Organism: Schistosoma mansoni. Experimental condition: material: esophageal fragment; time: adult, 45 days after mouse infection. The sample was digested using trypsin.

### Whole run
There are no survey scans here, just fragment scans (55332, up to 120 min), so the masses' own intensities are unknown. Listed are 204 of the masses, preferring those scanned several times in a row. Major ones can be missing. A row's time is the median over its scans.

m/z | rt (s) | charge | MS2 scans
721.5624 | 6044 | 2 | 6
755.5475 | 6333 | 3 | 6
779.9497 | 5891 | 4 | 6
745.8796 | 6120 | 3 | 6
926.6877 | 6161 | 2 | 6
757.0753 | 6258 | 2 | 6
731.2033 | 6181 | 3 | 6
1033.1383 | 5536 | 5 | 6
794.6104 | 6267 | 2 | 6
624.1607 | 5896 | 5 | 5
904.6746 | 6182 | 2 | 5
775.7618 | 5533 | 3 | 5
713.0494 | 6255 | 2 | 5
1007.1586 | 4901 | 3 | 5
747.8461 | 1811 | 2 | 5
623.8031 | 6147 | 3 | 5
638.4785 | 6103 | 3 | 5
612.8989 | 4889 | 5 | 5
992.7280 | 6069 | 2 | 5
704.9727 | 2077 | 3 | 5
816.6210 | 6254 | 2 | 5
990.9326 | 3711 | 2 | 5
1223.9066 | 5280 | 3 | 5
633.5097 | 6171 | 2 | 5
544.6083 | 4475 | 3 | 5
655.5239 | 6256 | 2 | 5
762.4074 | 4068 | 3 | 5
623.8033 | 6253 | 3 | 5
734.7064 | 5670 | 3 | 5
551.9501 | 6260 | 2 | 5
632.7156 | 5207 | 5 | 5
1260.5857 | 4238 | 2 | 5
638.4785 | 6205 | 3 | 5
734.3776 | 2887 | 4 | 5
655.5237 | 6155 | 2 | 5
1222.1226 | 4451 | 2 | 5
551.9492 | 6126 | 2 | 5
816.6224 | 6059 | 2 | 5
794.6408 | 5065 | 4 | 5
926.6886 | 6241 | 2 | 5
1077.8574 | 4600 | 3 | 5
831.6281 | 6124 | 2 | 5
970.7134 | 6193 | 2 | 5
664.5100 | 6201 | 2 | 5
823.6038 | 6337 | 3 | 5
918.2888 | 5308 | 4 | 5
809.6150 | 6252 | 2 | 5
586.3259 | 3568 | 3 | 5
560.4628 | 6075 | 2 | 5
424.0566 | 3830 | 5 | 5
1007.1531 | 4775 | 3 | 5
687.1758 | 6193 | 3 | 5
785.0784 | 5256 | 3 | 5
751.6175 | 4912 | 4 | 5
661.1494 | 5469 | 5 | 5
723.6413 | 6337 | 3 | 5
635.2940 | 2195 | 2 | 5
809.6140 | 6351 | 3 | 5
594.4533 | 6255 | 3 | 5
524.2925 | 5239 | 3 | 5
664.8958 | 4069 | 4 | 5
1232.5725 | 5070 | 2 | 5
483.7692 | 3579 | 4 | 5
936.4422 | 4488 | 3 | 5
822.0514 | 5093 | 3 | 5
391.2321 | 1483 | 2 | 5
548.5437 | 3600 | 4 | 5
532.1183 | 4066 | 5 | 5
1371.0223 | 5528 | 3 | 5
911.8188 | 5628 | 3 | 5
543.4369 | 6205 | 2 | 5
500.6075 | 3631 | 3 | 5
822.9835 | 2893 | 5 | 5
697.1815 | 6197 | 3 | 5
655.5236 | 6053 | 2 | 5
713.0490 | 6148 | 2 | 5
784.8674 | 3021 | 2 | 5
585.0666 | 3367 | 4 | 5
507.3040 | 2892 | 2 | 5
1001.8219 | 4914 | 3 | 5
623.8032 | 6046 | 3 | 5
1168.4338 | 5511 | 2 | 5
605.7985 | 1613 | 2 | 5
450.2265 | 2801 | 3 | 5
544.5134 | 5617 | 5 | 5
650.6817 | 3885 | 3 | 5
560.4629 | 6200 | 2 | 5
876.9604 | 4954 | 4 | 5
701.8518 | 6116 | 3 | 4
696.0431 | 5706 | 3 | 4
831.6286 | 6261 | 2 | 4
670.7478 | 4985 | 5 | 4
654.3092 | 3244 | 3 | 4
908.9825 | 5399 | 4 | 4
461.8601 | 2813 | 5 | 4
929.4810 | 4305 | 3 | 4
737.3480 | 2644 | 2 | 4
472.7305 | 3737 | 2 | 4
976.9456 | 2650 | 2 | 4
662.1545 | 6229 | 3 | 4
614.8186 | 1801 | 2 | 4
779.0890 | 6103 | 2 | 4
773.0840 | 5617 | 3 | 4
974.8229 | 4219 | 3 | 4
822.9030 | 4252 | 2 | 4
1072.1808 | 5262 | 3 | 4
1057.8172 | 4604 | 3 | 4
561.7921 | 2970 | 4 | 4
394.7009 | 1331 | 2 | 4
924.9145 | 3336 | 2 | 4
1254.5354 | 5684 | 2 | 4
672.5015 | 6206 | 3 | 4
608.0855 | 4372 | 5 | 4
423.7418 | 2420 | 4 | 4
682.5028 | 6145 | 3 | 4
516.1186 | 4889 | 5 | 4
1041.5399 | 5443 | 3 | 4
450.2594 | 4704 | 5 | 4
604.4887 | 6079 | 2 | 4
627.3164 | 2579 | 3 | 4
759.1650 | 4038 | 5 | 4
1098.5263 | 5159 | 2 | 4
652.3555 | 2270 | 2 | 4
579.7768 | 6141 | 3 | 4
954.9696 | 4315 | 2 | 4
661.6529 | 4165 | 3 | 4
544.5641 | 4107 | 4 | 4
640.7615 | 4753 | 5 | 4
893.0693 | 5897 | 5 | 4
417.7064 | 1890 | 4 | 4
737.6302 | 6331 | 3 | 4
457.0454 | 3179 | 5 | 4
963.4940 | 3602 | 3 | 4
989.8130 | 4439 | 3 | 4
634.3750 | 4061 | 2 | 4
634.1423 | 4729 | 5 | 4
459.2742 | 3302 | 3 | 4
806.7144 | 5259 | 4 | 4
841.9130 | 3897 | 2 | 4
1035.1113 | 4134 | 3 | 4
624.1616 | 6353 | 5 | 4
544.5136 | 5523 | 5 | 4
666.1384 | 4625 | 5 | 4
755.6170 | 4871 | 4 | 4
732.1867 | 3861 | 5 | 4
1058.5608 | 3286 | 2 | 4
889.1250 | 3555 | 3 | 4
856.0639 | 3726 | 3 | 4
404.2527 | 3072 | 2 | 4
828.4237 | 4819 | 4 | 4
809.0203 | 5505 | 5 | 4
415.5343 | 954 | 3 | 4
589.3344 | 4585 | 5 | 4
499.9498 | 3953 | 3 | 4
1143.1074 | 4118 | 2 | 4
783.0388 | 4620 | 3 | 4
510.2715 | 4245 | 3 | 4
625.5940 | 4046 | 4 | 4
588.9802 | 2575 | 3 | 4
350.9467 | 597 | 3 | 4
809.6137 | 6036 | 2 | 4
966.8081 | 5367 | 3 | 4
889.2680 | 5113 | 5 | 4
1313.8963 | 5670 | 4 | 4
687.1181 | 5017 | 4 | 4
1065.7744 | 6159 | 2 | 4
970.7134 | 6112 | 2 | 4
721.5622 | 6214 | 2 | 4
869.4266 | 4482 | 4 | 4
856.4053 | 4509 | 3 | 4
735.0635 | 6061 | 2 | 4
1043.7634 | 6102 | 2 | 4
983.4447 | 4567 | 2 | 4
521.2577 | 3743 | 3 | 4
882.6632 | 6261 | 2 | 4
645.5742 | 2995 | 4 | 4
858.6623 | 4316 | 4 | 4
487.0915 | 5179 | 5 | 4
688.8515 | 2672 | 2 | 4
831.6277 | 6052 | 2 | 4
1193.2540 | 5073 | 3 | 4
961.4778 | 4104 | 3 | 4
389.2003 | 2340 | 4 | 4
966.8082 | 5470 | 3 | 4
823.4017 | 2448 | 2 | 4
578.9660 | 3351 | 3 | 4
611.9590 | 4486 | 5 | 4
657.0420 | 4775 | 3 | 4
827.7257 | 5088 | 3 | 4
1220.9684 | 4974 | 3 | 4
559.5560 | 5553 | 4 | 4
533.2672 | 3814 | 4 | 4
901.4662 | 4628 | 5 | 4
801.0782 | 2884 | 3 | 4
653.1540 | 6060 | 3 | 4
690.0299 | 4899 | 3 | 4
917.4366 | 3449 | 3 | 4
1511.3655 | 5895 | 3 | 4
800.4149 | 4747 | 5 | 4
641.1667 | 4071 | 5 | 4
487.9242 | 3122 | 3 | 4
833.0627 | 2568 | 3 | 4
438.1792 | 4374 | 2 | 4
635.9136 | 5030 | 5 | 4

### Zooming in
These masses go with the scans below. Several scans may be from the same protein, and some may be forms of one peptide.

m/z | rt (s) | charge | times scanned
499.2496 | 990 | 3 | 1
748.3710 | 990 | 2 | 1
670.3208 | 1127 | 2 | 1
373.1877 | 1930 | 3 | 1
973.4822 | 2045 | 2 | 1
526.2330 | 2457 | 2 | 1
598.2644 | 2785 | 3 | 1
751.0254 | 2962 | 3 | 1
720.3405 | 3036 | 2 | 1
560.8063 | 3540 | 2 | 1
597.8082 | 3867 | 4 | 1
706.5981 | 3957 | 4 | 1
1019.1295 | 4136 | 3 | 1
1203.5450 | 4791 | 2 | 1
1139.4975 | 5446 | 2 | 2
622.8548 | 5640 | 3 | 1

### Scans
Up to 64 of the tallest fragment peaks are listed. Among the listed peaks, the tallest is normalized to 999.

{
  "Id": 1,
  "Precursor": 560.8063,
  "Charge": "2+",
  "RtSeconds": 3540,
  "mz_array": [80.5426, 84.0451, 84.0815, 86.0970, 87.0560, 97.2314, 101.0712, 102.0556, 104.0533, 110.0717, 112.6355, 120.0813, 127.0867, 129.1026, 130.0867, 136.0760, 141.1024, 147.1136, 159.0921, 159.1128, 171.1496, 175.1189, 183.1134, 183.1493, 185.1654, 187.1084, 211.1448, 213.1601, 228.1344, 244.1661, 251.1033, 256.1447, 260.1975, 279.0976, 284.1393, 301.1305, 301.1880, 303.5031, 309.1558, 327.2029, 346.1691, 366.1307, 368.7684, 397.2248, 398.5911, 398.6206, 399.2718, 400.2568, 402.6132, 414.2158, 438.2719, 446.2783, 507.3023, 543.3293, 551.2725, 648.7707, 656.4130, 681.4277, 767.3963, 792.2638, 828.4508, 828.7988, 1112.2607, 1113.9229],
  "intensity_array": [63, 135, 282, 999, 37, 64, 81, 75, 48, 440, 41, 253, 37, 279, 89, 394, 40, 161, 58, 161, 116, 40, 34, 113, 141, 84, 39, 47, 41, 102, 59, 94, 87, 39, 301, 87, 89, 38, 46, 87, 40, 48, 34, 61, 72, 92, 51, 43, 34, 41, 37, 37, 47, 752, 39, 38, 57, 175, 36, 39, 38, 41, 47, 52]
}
Marked peaks:
y1: 147.1136
y2: 260.1975
y3: 446.2783
y4: 543.3293
y5: 656.4130
b2: 187.1084
y1-H2O: 129.1026
y1-NH3: 130.0867
a2: 159.1128
internal SDY: 366.1307
internal IPW: 397.2248
K-NH3 immonium: 84.0815
L/I immonium: 86.0970
Y immonium: 136.0760
W immonium: 159.0921
Candidate: VSDYIPWIK
Match confidence: 99%

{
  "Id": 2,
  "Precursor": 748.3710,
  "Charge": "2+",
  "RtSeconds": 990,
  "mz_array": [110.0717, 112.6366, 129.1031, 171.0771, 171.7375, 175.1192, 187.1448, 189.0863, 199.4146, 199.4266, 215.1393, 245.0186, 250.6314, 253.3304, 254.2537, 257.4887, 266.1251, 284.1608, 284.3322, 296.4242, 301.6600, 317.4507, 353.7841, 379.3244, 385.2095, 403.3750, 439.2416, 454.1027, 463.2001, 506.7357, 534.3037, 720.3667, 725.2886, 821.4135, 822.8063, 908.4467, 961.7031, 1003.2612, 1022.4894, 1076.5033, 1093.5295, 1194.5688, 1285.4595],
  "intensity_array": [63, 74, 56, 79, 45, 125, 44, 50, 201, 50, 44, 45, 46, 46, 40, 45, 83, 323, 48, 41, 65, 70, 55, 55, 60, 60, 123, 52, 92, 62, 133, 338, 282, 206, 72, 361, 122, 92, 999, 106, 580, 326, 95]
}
Marked peaks:
y1: 175.1192
y5: 534.3037
y7: 720.3667
y8: 821.4135
y9: 908.4467
y10: 1022.4894
y11: 1093.5295
y12: 1194.5688
b2: 189.0863
y11-NH3: 1076.5033
b2-H2O: 171.0771
b3-H2O: 284.1608
b4-H2O: 385.2095
internal TL-CO: 187.1448
internal TL: 215.1393
Candidate: STLTANSTGEGSSKR
Match confidence: 99%

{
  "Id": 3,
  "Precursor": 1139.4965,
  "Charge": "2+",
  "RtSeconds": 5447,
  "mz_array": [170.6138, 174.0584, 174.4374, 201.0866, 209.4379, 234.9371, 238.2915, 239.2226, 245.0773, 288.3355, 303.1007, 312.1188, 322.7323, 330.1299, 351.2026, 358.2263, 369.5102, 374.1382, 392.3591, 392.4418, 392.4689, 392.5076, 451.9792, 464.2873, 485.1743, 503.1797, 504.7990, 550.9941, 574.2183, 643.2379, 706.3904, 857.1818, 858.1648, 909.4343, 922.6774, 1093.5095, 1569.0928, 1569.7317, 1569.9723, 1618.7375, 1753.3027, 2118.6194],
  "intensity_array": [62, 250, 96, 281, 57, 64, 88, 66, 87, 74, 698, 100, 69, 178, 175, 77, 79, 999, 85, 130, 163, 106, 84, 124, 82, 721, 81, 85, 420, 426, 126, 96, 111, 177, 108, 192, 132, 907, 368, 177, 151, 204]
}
Marked peaks:
y3: 351.2026
y4: 464.2873
y10: 1093.5095
b1: 174.0584
b2: 303.1007
b3: 374.1382
b4: 503.1797
b5: 574.2183
b4-H2O: 485.1743
b6-H2O: 643.2379
internal EA: 201.0866
internal ED: 245.0773
internal EAE-H2O: 312.1188
internal EAE: 330.1299
Candidate: (ac)-MEAEASYDFVANAEDELGFK
Match confidence: 90%

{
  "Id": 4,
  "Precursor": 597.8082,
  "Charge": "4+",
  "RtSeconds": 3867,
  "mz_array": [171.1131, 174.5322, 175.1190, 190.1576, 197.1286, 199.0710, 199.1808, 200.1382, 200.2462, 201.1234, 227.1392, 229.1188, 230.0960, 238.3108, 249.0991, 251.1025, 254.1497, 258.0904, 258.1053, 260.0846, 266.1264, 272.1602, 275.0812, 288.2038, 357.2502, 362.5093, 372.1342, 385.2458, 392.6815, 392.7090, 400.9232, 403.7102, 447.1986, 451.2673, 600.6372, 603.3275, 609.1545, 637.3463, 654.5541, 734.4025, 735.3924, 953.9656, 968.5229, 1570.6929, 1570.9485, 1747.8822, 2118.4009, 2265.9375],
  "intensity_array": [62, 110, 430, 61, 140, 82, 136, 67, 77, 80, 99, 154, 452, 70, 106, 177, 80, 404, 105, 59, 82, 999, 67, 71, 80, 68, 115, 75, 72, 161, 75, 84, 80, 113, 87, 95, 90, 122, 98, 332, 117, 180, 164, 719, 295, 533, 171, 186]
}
Marked peaks:
y1: 175.1190
y2: 288.2038
y3: 451.2673
y4: 637.3463
y5: 734.4025
y7: 968.5229
y11^2+: 735.3924
y14^2+: 953.9656
b3: 272.1602
b4: 385.2458
b3-H2O: 254.1497
a4: 357.2502
internal PC(cam)N: 372.1342
Candidate: TGLIPC(cam)NYITMRPHPWYIR
Match confidence: 99%

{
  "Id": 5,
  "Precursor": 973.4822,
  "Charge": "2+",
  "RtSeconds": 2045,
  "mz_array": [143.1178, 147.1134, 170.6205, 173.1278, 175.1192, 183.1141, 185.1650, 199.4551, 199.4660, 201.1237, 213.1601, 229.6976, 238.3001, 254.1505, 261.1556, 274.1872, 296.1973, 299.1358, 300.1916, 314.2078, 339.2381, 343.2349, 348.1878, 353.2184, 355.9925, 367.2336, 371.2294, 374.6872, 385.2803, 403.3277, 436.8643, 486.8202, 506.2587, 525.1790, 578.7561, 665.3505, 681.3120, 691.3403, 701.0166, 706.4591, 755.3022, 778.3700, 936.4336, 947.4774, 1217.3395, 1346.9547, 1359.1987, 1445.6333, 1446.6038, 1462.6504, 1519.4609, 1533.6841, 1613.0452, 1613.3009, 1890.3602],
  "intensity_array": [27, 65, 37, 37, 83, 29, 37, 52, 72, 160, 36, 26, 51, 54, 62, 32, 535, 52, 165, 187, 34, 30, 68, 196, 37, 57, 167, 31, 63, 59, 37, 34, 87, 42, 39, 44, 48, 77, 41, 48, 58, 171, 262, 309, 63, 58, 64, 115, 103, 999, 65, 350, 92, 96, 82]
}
Marked peaks:
y1: 147.1134
y2: 261.1556
y3: 348.1878
y5: 506.2587
y7: 691.3403
y8: 778.3700
y10: 936.4336
y15: 1462.6504
y16: 1533.6841
b2: 201.1237
b3: 314.2078
y15-NH3: 1445.6333
b2-H2O: 183.1141
b3-H2O: 296.1973
a2: 173.1278
internal LV-CO: 185.1650
internal LV: 213.1601
internal PSN: 299.1358
internal SLV: 300.1916
internal SLVA: 371.2294
Candidate: LSLVAPSNNNSASGQSASNK
Match confidence: 99%

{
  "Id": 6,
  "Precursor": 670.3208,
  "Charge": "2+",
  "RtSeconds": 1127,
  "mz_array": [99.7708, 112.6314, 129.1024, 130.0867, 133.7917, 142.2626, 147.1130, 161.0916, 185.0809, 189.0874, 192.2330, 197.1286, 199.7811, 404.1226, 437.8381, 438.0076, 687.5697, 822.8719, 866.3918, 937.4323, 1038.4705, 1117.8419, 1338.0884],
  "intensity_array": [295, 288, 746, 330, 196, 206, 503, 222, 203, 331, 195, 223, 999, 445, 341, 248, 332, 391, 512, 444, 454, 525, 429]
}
Against scan 2, the neutral mass is about 156.10 Da lighter. Shared peaks include scan 2's b2. Shifted by that mass: scan 2's y10 to 866.3918 (y9 here), y11 to 937.4323 (y10 here), y12 to 1038.4705 (y11 here).
Marked peaks:
y1: 147.1130
y9: 866.3918
y10: 937.4323
y11: 1038.4705
b2: 189.0874
y1-H2O: 129.1024
y1-NH3: 130.0867
a2: 161.0916
Candidate: STLTANSTGEGSSK
Match confidence: 90%

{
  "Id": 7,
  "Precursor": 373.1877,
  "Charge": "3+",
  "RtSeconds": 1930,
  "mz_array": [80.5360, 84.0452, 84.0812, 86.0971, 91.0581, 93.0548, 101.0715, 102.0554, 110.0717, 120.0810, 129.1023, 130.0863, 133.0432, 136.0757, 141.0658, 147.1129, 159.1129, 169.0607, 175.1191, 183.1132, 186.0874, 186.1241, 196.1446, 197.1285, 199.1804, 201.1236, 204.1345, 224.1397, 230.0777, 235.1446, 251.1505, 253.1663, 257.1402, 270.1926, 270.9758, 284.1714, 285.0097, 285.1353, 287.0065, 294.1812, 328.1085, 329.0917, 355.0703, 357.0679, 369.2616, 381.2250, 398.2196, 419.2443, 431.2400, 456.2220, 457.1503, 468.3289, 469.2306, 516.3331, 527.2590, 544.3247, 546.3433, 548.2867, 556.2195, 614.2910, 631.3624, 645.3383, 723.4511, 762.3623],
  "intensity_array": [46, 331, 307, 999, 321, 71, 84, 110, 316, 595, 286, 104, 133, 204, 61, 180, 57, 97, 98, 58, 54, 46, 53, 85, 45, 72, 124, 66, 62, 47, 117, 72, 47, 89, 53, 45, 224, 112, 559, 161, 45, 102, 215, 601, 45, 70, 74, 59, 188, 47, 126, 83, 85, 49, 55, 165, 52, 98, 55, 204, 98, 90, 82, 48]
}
Marked peaks:
y1: 147.1129
y2: 294.1812
y3: 431.2400
y4: 544.3247
b2: 186.0874
y1-H2O: 129.1023
y1-NH3: 130.0863
b2-NH3: 169.0607
b3-H2O: 328.1085
b3-NH3: 329.0917
b4-H2O: 457.1503
b5-H2O: 556.2195
a1: 101.0715
internal LHF: 398.2196
E-H2O immonium: 84.0452
K-NH3 immonium: 84.0812
L/I immonium: 86.0971
E immonium: 102.0554
H immonium: 110.0717
F immonium: 120.0810
C(cam) immonium: 133.0432
Candidate: QGC(cam)EVLHFK
Match confidence: 99%

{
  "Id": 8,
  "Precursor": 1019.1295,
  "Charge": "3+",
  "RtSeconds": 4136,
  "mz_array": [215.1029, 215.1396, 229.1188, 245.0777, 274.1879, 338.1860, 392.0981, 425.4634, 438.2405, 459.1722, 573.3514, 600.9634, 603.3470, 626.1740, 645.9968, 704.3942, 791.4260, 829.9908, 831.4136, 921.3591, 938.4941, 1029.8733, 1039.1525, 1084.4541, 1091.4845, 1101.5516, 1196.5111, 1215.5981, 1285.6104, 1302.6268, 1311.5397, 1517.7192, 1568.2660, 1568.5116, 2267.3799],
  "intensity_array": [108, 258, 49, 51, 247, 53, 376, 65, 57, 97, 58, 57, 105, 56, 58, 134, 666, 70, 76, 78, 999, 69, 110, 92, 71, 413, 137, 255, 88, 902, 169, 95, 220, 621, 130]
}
Marked peaks:
y2: 274.1879
y5: 603.3470
y6: 704.3942
y7: 791.4260
y8: 938.4941
y9: 1101.5516
y10: 1215.5981
y11: 1302.6268
b11: 1196.5111
b12: 1311.5397
y11-NH3: 1285.6104
b8-H2O: 921.3591
a2: 215.1396
internal DV: 215.1029
internal ID: 229.1188
internal ED: 245.0777
internal DVED: 459.1722
Candidate: EIDNESHNSGLDVEDVSNYFSTSLEVR
Match confidence: 90%

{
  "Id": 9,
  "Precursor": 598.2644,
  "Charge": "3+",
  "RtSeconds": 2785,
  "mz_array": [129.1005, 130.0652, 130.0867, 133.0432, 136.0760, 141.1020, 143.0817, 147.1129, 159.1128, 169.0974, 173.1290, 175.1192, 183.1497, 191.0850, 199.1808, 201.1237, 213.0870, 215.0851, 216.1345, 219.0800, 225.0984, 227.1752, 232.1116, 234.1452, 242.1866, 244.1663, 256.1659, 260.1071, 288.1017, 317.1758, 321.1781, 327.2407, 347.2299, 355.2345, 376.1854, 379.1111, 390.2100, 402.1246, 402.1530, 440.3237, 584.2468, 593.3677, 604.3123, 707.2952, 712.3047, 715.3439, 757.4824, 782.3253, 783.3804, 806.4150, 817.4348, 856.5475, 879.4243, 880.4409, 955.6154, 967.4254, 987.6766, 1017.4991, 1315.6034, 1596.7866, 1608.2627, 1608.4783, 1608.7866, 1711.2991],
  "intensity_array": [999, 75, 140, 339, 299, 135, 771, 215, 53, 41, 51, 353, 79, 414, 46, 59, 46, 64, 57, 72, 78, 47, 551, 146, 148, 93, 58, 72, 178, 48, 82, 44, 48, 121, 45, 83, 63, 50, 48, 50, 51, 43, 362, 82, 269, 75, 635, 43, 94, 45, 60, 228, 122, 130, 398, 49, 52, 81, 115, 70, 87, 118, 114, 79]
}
Marked peaks:
y1: 147.1129
y2: 234.1452
y3: 321.1781
y5: 604.3123
y11: 1315.6034
b2: 219.0800
b3: 379.1111
y1-NH3: 130.0867
y2-H2O: 216.1345
y6-NH3: 715.3439
a2: 191.0850
C(cam) immonium: 133.0432
Candidate: SMC(cam)VPDSHFQPWSSK
Match confidence: 99%

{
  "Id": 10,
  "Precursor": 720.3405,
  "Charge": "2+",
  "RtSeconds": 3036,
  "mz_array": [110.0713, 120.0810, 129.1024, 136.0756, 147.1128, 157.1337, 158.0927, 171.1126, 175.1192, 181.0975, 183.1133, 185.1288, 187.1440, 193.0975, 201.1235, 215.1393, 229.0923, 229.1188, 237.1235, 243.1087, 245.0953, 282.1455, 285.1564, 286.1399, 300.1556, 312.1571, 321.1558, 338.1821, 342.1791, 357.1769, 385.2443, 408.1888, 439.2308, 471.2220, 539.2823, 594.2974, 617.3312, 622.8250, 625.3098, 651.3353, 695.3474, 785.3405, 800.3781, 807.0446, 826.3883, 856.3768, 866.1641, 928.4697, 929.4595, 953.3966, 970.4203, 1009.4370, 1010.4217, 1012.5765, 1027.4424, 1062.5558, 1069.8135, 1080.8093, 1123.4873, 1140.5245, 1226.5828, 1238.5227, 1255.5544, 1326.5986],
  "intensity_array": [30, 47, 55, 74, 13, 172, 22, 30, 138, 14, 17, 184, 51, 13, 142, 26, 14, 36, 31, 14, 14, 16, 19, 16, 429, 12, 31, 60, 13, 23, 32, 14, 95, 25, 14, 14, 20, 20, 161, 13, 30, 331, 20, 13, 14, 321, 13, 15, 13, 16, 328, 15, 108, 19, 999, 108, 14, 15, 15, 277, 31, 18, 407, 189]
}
Marked peaks:
y1: 175.1192
y2: 338.1821
y3: 439.2308
y4: 625.3098
y5: 785.3405
y6: 856.3768
y7: 970.4203
y8: 1027.4424
y9: 1140.5245
y10: 1255.5544
y11: 1326.5986
b2: 185.1288
b3: 300.1556
y1-NH3: 158.0927
y2-NH3: 321.1558
y7-NH3: 953.3966
y8-H2O: 1009.4370
y8-NH3: 1010.4217
y10-NH3: 1238.5227
b3-H2O: 282.1455
a2: 157.1337
internal LG: 171.1126
internal DL-CO: 201.1235
internal DL: 229.1188
internal GNA: 243.1087
internal LGN: 285.1564
internal DLG: 286.1399
internal ADLG: 357.1769
Y immonium: 136.0756
Candidate: IADLGNAC(cam)WTYR
Match confidence: 99%

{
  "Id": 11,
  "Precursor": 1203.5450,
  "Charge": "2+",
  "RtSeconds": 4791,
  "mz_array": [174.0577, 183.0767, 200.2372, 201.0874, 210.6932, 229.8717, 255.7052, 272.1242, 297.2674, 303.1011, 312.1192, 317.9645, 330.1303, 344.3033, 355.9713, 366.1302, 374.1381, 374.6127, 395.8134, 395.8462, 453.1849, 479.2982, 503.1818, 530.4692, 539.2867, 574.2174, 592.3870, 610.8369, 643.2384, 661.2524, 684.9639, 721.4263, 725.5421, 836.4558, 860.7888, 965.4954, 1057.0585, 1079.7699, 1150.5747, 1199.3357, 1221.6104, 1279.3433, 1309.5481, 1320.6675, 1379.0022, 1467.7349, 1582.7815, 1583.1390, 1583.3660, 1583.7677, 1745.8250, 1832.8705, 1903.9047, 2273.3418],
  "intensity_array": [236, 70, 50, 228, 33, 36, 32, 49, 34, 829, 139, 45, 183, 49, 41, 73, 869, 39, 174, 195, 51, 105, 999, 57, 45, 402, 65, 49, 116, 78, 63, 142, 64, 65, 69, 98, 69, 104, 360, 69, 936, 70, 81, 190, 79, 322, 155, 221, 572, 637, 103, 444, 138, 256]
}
Compared with scan 3, the neutral mass is about 128.10 Da heavier. The peaks in common include that scan's b1, b2, b3, b4 and b5. Moved by the same mass: that scan's y3 to 479.2982 (y4 here), y4 to 592.3870 (y5 here), y10 to 1221.6104 (y11 here).
Marked peaks:
y4: 479.2982
y5: 592.3870
y6: 721.4263
y7: 836.4558
y8: 965.4954
y10: 1150.5747
y11: 1221.6104
y12: 1320.6675
y13: 1467.7349
y14: 1582.7815
y15: 1745.8250
y16: 1832.8705
y17: 1903.9047
b1: 174.0577
b2: 303.1011
b3: 374.1381
b4: 503.1818
b5: 574.2174
b6: 661.2524
b6-H2O: 643.2384
internal EA-H2O: 183.0767
internal EA: 201.0874
internal AEA: 272.1242
internal EAE-H2O: 312.1192
internal EAE: 330.1303
internal SYD: 366.1302
Candidate: (ac)-MEAEASYDFVANAEDELGFKK
Match confidence: 99%

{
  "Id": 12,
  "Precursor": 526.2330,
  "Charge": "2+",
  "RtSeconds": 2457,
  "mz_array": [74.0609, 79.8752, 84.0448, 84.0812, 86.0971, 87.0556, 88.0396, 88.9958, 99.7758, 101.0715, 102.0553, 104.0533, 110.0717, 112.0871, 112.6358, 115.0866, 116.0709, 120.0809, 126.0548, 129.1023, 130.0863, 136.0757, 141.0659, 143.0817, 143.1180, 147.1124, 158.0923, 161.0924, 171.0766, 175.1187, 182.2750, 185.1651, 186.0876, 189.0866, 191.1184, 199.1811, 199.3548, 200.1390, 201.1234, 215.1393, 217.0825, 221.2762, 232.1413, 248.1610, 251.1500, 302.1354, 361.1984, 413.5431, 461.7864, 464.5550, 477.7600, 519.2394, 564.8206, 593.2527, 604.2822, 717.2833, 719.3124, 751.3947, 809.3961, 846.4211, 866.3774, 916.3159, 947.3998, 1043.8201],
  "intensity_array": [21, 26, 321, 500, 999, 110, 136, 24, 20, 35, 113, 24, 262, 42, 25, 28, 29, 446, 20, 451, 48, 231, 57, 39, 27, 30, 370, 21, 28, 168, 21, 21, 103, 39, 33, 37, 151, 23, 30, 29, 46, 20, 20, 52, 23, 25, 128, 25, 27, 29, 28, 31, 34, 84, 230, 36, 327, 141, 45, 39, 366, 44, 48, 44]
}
Marked peaks:
y1: 175.1187
y2: 361.1984
y4: 604.2822
y5: 719.3124
y6: 866.3774
b2: 186.0876
a1: 87.0556
a2: 158.0923
E-H2O immonium: 84.0448
D immonium: 88.0396
E immonium: 102.0553
R-NH3 immonium: 112.0871
F immonium: 120.0809
Candidate: NAFDNEWR
Match confidence: 99%

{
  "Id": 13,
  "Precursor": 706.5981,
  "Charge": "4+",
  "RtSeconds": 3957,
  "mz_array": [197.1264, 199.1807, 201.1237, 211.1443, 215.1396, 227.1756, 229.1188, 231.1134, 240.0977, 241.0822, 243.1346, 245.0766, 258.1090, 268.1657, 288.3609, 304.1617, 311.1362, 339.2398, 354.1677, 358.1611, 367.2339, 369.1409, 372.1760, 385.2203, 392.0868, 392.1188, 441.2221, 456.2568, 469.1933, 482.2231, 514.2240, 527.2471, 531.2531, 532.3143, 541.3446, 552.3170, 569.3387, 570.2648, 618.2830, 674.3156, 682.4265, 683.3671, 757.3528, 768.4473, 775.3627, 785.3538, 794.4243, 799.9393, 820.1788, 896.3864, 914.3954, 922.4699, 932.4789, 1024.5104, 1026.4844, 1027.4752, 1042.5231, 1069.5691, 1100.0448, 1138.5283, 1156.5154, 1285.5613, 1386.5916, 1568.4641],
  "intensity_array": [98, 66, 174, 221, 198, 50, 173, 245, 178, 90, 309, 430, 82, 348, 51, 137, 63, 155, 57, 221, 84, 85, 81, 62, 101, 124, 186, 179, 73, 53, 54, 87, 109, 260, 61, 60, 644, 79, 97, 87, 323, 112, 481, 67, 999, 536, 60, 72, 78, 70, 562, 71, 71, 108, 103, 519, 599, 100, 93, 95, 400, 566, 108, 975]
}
Marked peaks:
y2: 304.1617
y3: 441.2221
y4: 570.2648
y6: 785.3538
y7: 914.3954
y8: 1027.4752
y9: 1156.5154
y10: 1285.5613
b3: 385.2203
b4: 456.2568
b5: 569.3387
b6: 682.4265
y7-H2O: 896.3864
y9-H2O: 1138.5283
b5-NH3: 552.3170
a5: 541.3446
internal ELE-H2O: 354.1677
internal ELD: 358.1611
internal ELE: 372.1760
Candidate: KQQALLEQELDELEELESQEHER
Match confidence: 99%

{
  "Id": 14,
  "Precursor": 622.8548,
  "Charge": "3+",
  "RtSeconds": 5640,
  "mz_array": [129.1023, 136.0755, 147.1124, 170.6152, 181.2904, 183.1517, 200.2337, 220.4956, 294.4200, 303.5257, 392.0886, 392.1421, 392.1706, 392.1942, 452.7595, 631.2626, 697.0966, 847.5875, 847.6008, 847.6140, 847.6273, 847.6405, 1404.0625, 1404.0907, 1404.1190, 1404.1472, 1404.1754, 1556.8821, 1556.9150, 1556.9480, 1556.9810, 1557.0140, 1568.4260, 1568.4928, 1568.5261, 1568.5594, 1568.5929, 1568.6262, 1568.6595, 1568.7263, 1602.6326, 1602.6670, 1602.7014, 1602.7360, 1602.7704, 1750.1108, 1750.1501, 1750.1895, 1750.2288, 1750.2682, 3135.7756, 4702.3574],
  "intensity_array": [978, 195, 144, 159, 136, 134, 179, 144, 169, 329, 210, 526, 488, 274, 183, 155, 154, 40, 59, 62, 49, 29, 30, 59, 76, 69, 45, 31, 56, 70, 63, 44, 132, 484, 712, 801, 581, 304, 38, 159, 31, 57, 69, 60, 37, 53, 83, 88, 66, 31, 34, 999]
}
Marked peaks: -
Candidate: no peptide assigned

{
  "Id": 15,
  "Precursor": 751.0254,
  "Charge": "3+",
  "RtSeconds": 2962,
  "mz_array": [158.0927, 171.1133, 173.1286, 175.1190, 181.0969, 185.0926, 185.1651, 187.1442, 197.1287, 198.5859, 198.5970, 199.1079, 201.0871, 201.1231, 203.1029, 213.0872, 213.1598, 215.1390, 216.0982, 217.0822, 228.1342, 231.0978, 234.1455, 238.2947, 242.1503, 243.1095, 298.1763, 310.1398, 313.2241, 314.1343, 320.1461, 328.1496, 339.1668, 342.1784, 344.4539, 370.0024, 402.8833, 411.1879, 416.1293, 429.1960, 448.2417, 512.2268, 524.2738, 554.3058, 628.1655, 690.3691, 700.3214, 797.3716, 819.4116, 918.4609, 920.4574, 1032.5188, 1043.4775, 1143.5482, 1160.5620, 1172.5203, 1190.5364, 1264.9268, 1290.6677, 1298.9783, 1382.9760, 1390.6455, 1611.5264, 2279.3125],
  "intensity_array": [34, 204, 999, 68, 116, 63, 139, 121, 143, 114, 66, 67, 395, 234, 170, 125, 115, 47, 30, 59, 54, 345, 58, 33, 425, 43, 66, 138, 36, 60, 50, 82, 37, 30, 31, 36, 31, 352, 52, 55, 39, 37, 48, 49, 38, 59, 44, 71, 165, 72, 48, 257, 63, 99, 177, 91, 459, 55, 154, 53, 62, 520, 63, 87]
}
Marked peaks:
y3: 320.1461
b2: 201.1231
b10: 1160.5620
b12: 1390.6455
y2-H2O: 201.0871
b10-NH3: 1143.5482
a2: 173.1286
internal TEP-H2O: 310.1398
internal TEP: 328.1496
internal TEPT: 429.1960
Candidate: TVSETITHQYTEPTETLTEA
Match confidence: 60%
Likely interfering peptide: GLAVQNVEELDVSK/2 at m/z 750.90, with b2 171.1133, y2 234.1455, b3 242.1503, y4 448.2417, y6 690.3691, y7 819.4116, y9 1032.5188

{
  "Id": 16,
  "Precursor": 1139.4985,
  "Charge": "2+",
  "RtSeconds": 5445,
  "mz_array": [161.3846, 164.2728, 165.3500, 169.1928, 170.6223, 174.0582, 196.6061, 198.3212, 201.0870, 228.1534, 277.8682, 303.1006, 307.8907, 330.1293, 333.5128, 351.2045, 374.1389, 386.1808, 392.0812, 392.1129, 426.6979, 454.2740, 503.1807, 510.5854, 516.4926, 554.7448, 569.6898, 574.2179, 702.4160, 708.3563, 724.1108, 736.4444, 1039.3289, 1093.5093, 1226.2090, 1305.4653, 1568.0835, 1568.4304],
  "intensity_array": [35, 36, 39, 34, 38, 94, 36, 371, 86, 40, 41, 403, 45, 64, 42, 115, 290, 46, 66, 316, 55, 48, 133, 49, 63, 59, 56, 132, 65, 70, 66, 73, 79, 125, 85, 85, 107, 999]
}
Same precursor as scan 3 and at about the same time. Shared peaks include scan 3's b1, b2, b3, b4, b5, y3 and y10.
Marked peaks:
y3: 351.2045
y6: 708.3563
y10: 1093.5093
b1: 174.0582
b2: 303.1006
b3: 374.1389
b4: 503.1807
b5: 574.2179
internal EAE: 330.1293
Candidate: (ac)-MEAEASYDFVANAEDELGFK
Match confidence: 90%

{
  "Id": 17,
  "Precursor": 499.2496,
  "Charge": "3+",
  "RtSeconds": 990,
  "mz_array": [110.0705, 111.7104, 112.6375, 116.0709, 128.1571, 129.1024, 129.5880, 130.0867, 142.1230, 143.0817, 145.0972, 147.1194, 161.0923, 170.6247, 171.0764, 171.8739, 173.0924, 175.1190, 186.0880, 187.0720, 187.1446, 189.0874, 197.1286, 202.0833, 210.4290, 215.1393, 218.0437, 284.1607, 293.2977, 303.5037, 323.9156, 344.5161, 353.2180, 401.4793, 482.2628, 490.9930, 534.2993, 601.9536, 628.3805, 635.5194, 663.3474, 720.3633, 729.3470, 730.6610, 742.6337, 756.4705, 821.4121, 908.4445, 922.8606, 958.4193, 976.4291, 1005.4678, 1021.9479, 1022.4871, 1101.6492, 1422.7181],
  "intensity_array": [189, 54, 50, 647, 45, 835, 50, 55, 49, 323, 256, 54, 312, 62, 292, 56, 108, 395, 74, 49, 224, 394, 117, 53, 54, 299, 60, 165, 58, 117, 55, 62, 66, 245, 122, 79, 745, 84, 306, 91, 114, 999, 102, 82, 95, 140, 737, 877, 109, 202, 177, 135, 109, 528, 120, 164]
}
Same neutral mass as scan 2, at another charge and at about the same time. Shared peaks include that scan's b2, y1, y5, y7, y8, y9 and y10.
Marked peaks:
y1: 175.1190
y5: 534.2993
y6: 663.3474
y7: 720.3633
y8: 821.4121
y9: 908.4445
y10: 1022.4871
b2: 189.0874
y10-NH3: 1005.4678
b2-H2O: 171.0764
b3-H2O: 284.1607
a2: 161.0923
internal TA-CO: 145.0972
internal TA: 173.0924
internal AN: 186.0880
internal GE: 187.0720
internal TL-CO: 187.1446
internal TL-H2O: 197.1286
internal NS: 202.0833
internal TL: 215.1393
Candidate: STLTANSTGEGSSKR
Match confidence: 99%

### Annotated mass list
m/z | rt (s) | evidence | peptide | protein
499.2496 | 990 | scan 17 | STLTANSTGEGSSKR | non-specific serine/threonine protein kinase (A0A3Q0KEX1)
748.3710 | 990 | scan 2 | STLTANSTGEGSSKR | non-specific serine/threonine protein kinase (A0A3Q0KEX1)
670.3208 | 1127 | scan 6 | STLTANSTGEGSSK | non-specific serine/threonine protein kinase (A0A3Q0KEX1)
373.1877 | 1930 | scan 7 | QGC(cam)EVLHFK | Growth factor receptor-bound protein, putative (G4M1G7)
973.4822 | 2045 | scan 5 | LSLVAPSNNNSASGQSASNK | non-specific serine/threonine protein kinase (A0A3Q0KEX1)
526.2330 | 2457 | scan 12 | NAFDNEWR | Subfamily S1A unassigned peptidase (S01 family) (A0A3Q0KLE4)
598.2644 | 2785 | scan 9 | SMC(cam)VPDSHFQPWSSK | non-specific serine/threonine protein kinase (A0A3Q0KEX1)
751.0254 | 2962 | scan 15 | TVSETITHQYTEPTETLTEA (uncertain) | non-specific serine/threonine protein kinase (A0A3Q0KEX1), if the peptide is right
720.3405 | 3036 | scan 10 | IADLGNAC(cam)WTYR | non-specific serine/threonine protein kinase (A0A3Q0KEX1)
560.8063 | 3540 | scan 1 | VSDYIPWIK | Subfamily S1A unassigned peptidase (S01 family) (A0A3Q0KLE4)
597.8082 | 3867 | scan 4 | TGLIPC(cam)NYITMRPHPWYIR | Growth factor receptor-bound protein, putative (G4M1G7)
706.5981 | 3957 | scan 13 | KQQALLEQELDELEELESQEHER | non-specific serine/threonine protein kinase (A0A3Q0KEX1)
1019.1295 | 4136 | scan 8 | EIDNESHNSGLDVEDVSNYFSTSLEVR | non-specific serine/threonine protein kinase (A0A3Q0KEX1)
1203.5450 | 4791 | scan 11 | (ac)-MEAEASYDFVANAEDELGFKK | Growth factor receptor-bound protein, putative (G4M1G7)
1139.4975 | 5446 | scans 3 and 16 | (ac)-MEAEASYDFVANAEDELGFK | Growth factor receptor-bound protein, putative (G4M1G7)
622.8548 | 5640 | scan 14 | no label | -

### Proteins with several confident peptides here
- Scans 1 and 12: 2 peptides of Subfamily S1A unassigned peptidase (S01 family) (A0A3Q0KLE4). These scans cover residues 46-53 and 356-364 of its 372 residues.
- Scans 2, 5, 6, 8, 9, 10, 13 and 17: 7 peptides of non-specific serine/threonine protein kinase (A0A3Q0KEX1). These scans cover residues 302-324, 544-578, 604-615, 884-898 and 1118-1144 of its 1196 residues. Scan 15 may belong here too.
- Scans 3, 4, 7, 11 and 16: 4 peptides of Growth factor receptor-bound protein, putative (G4M1G7). These scans cover residues 1-21, 45-63 and 109-117 of its 234 residues.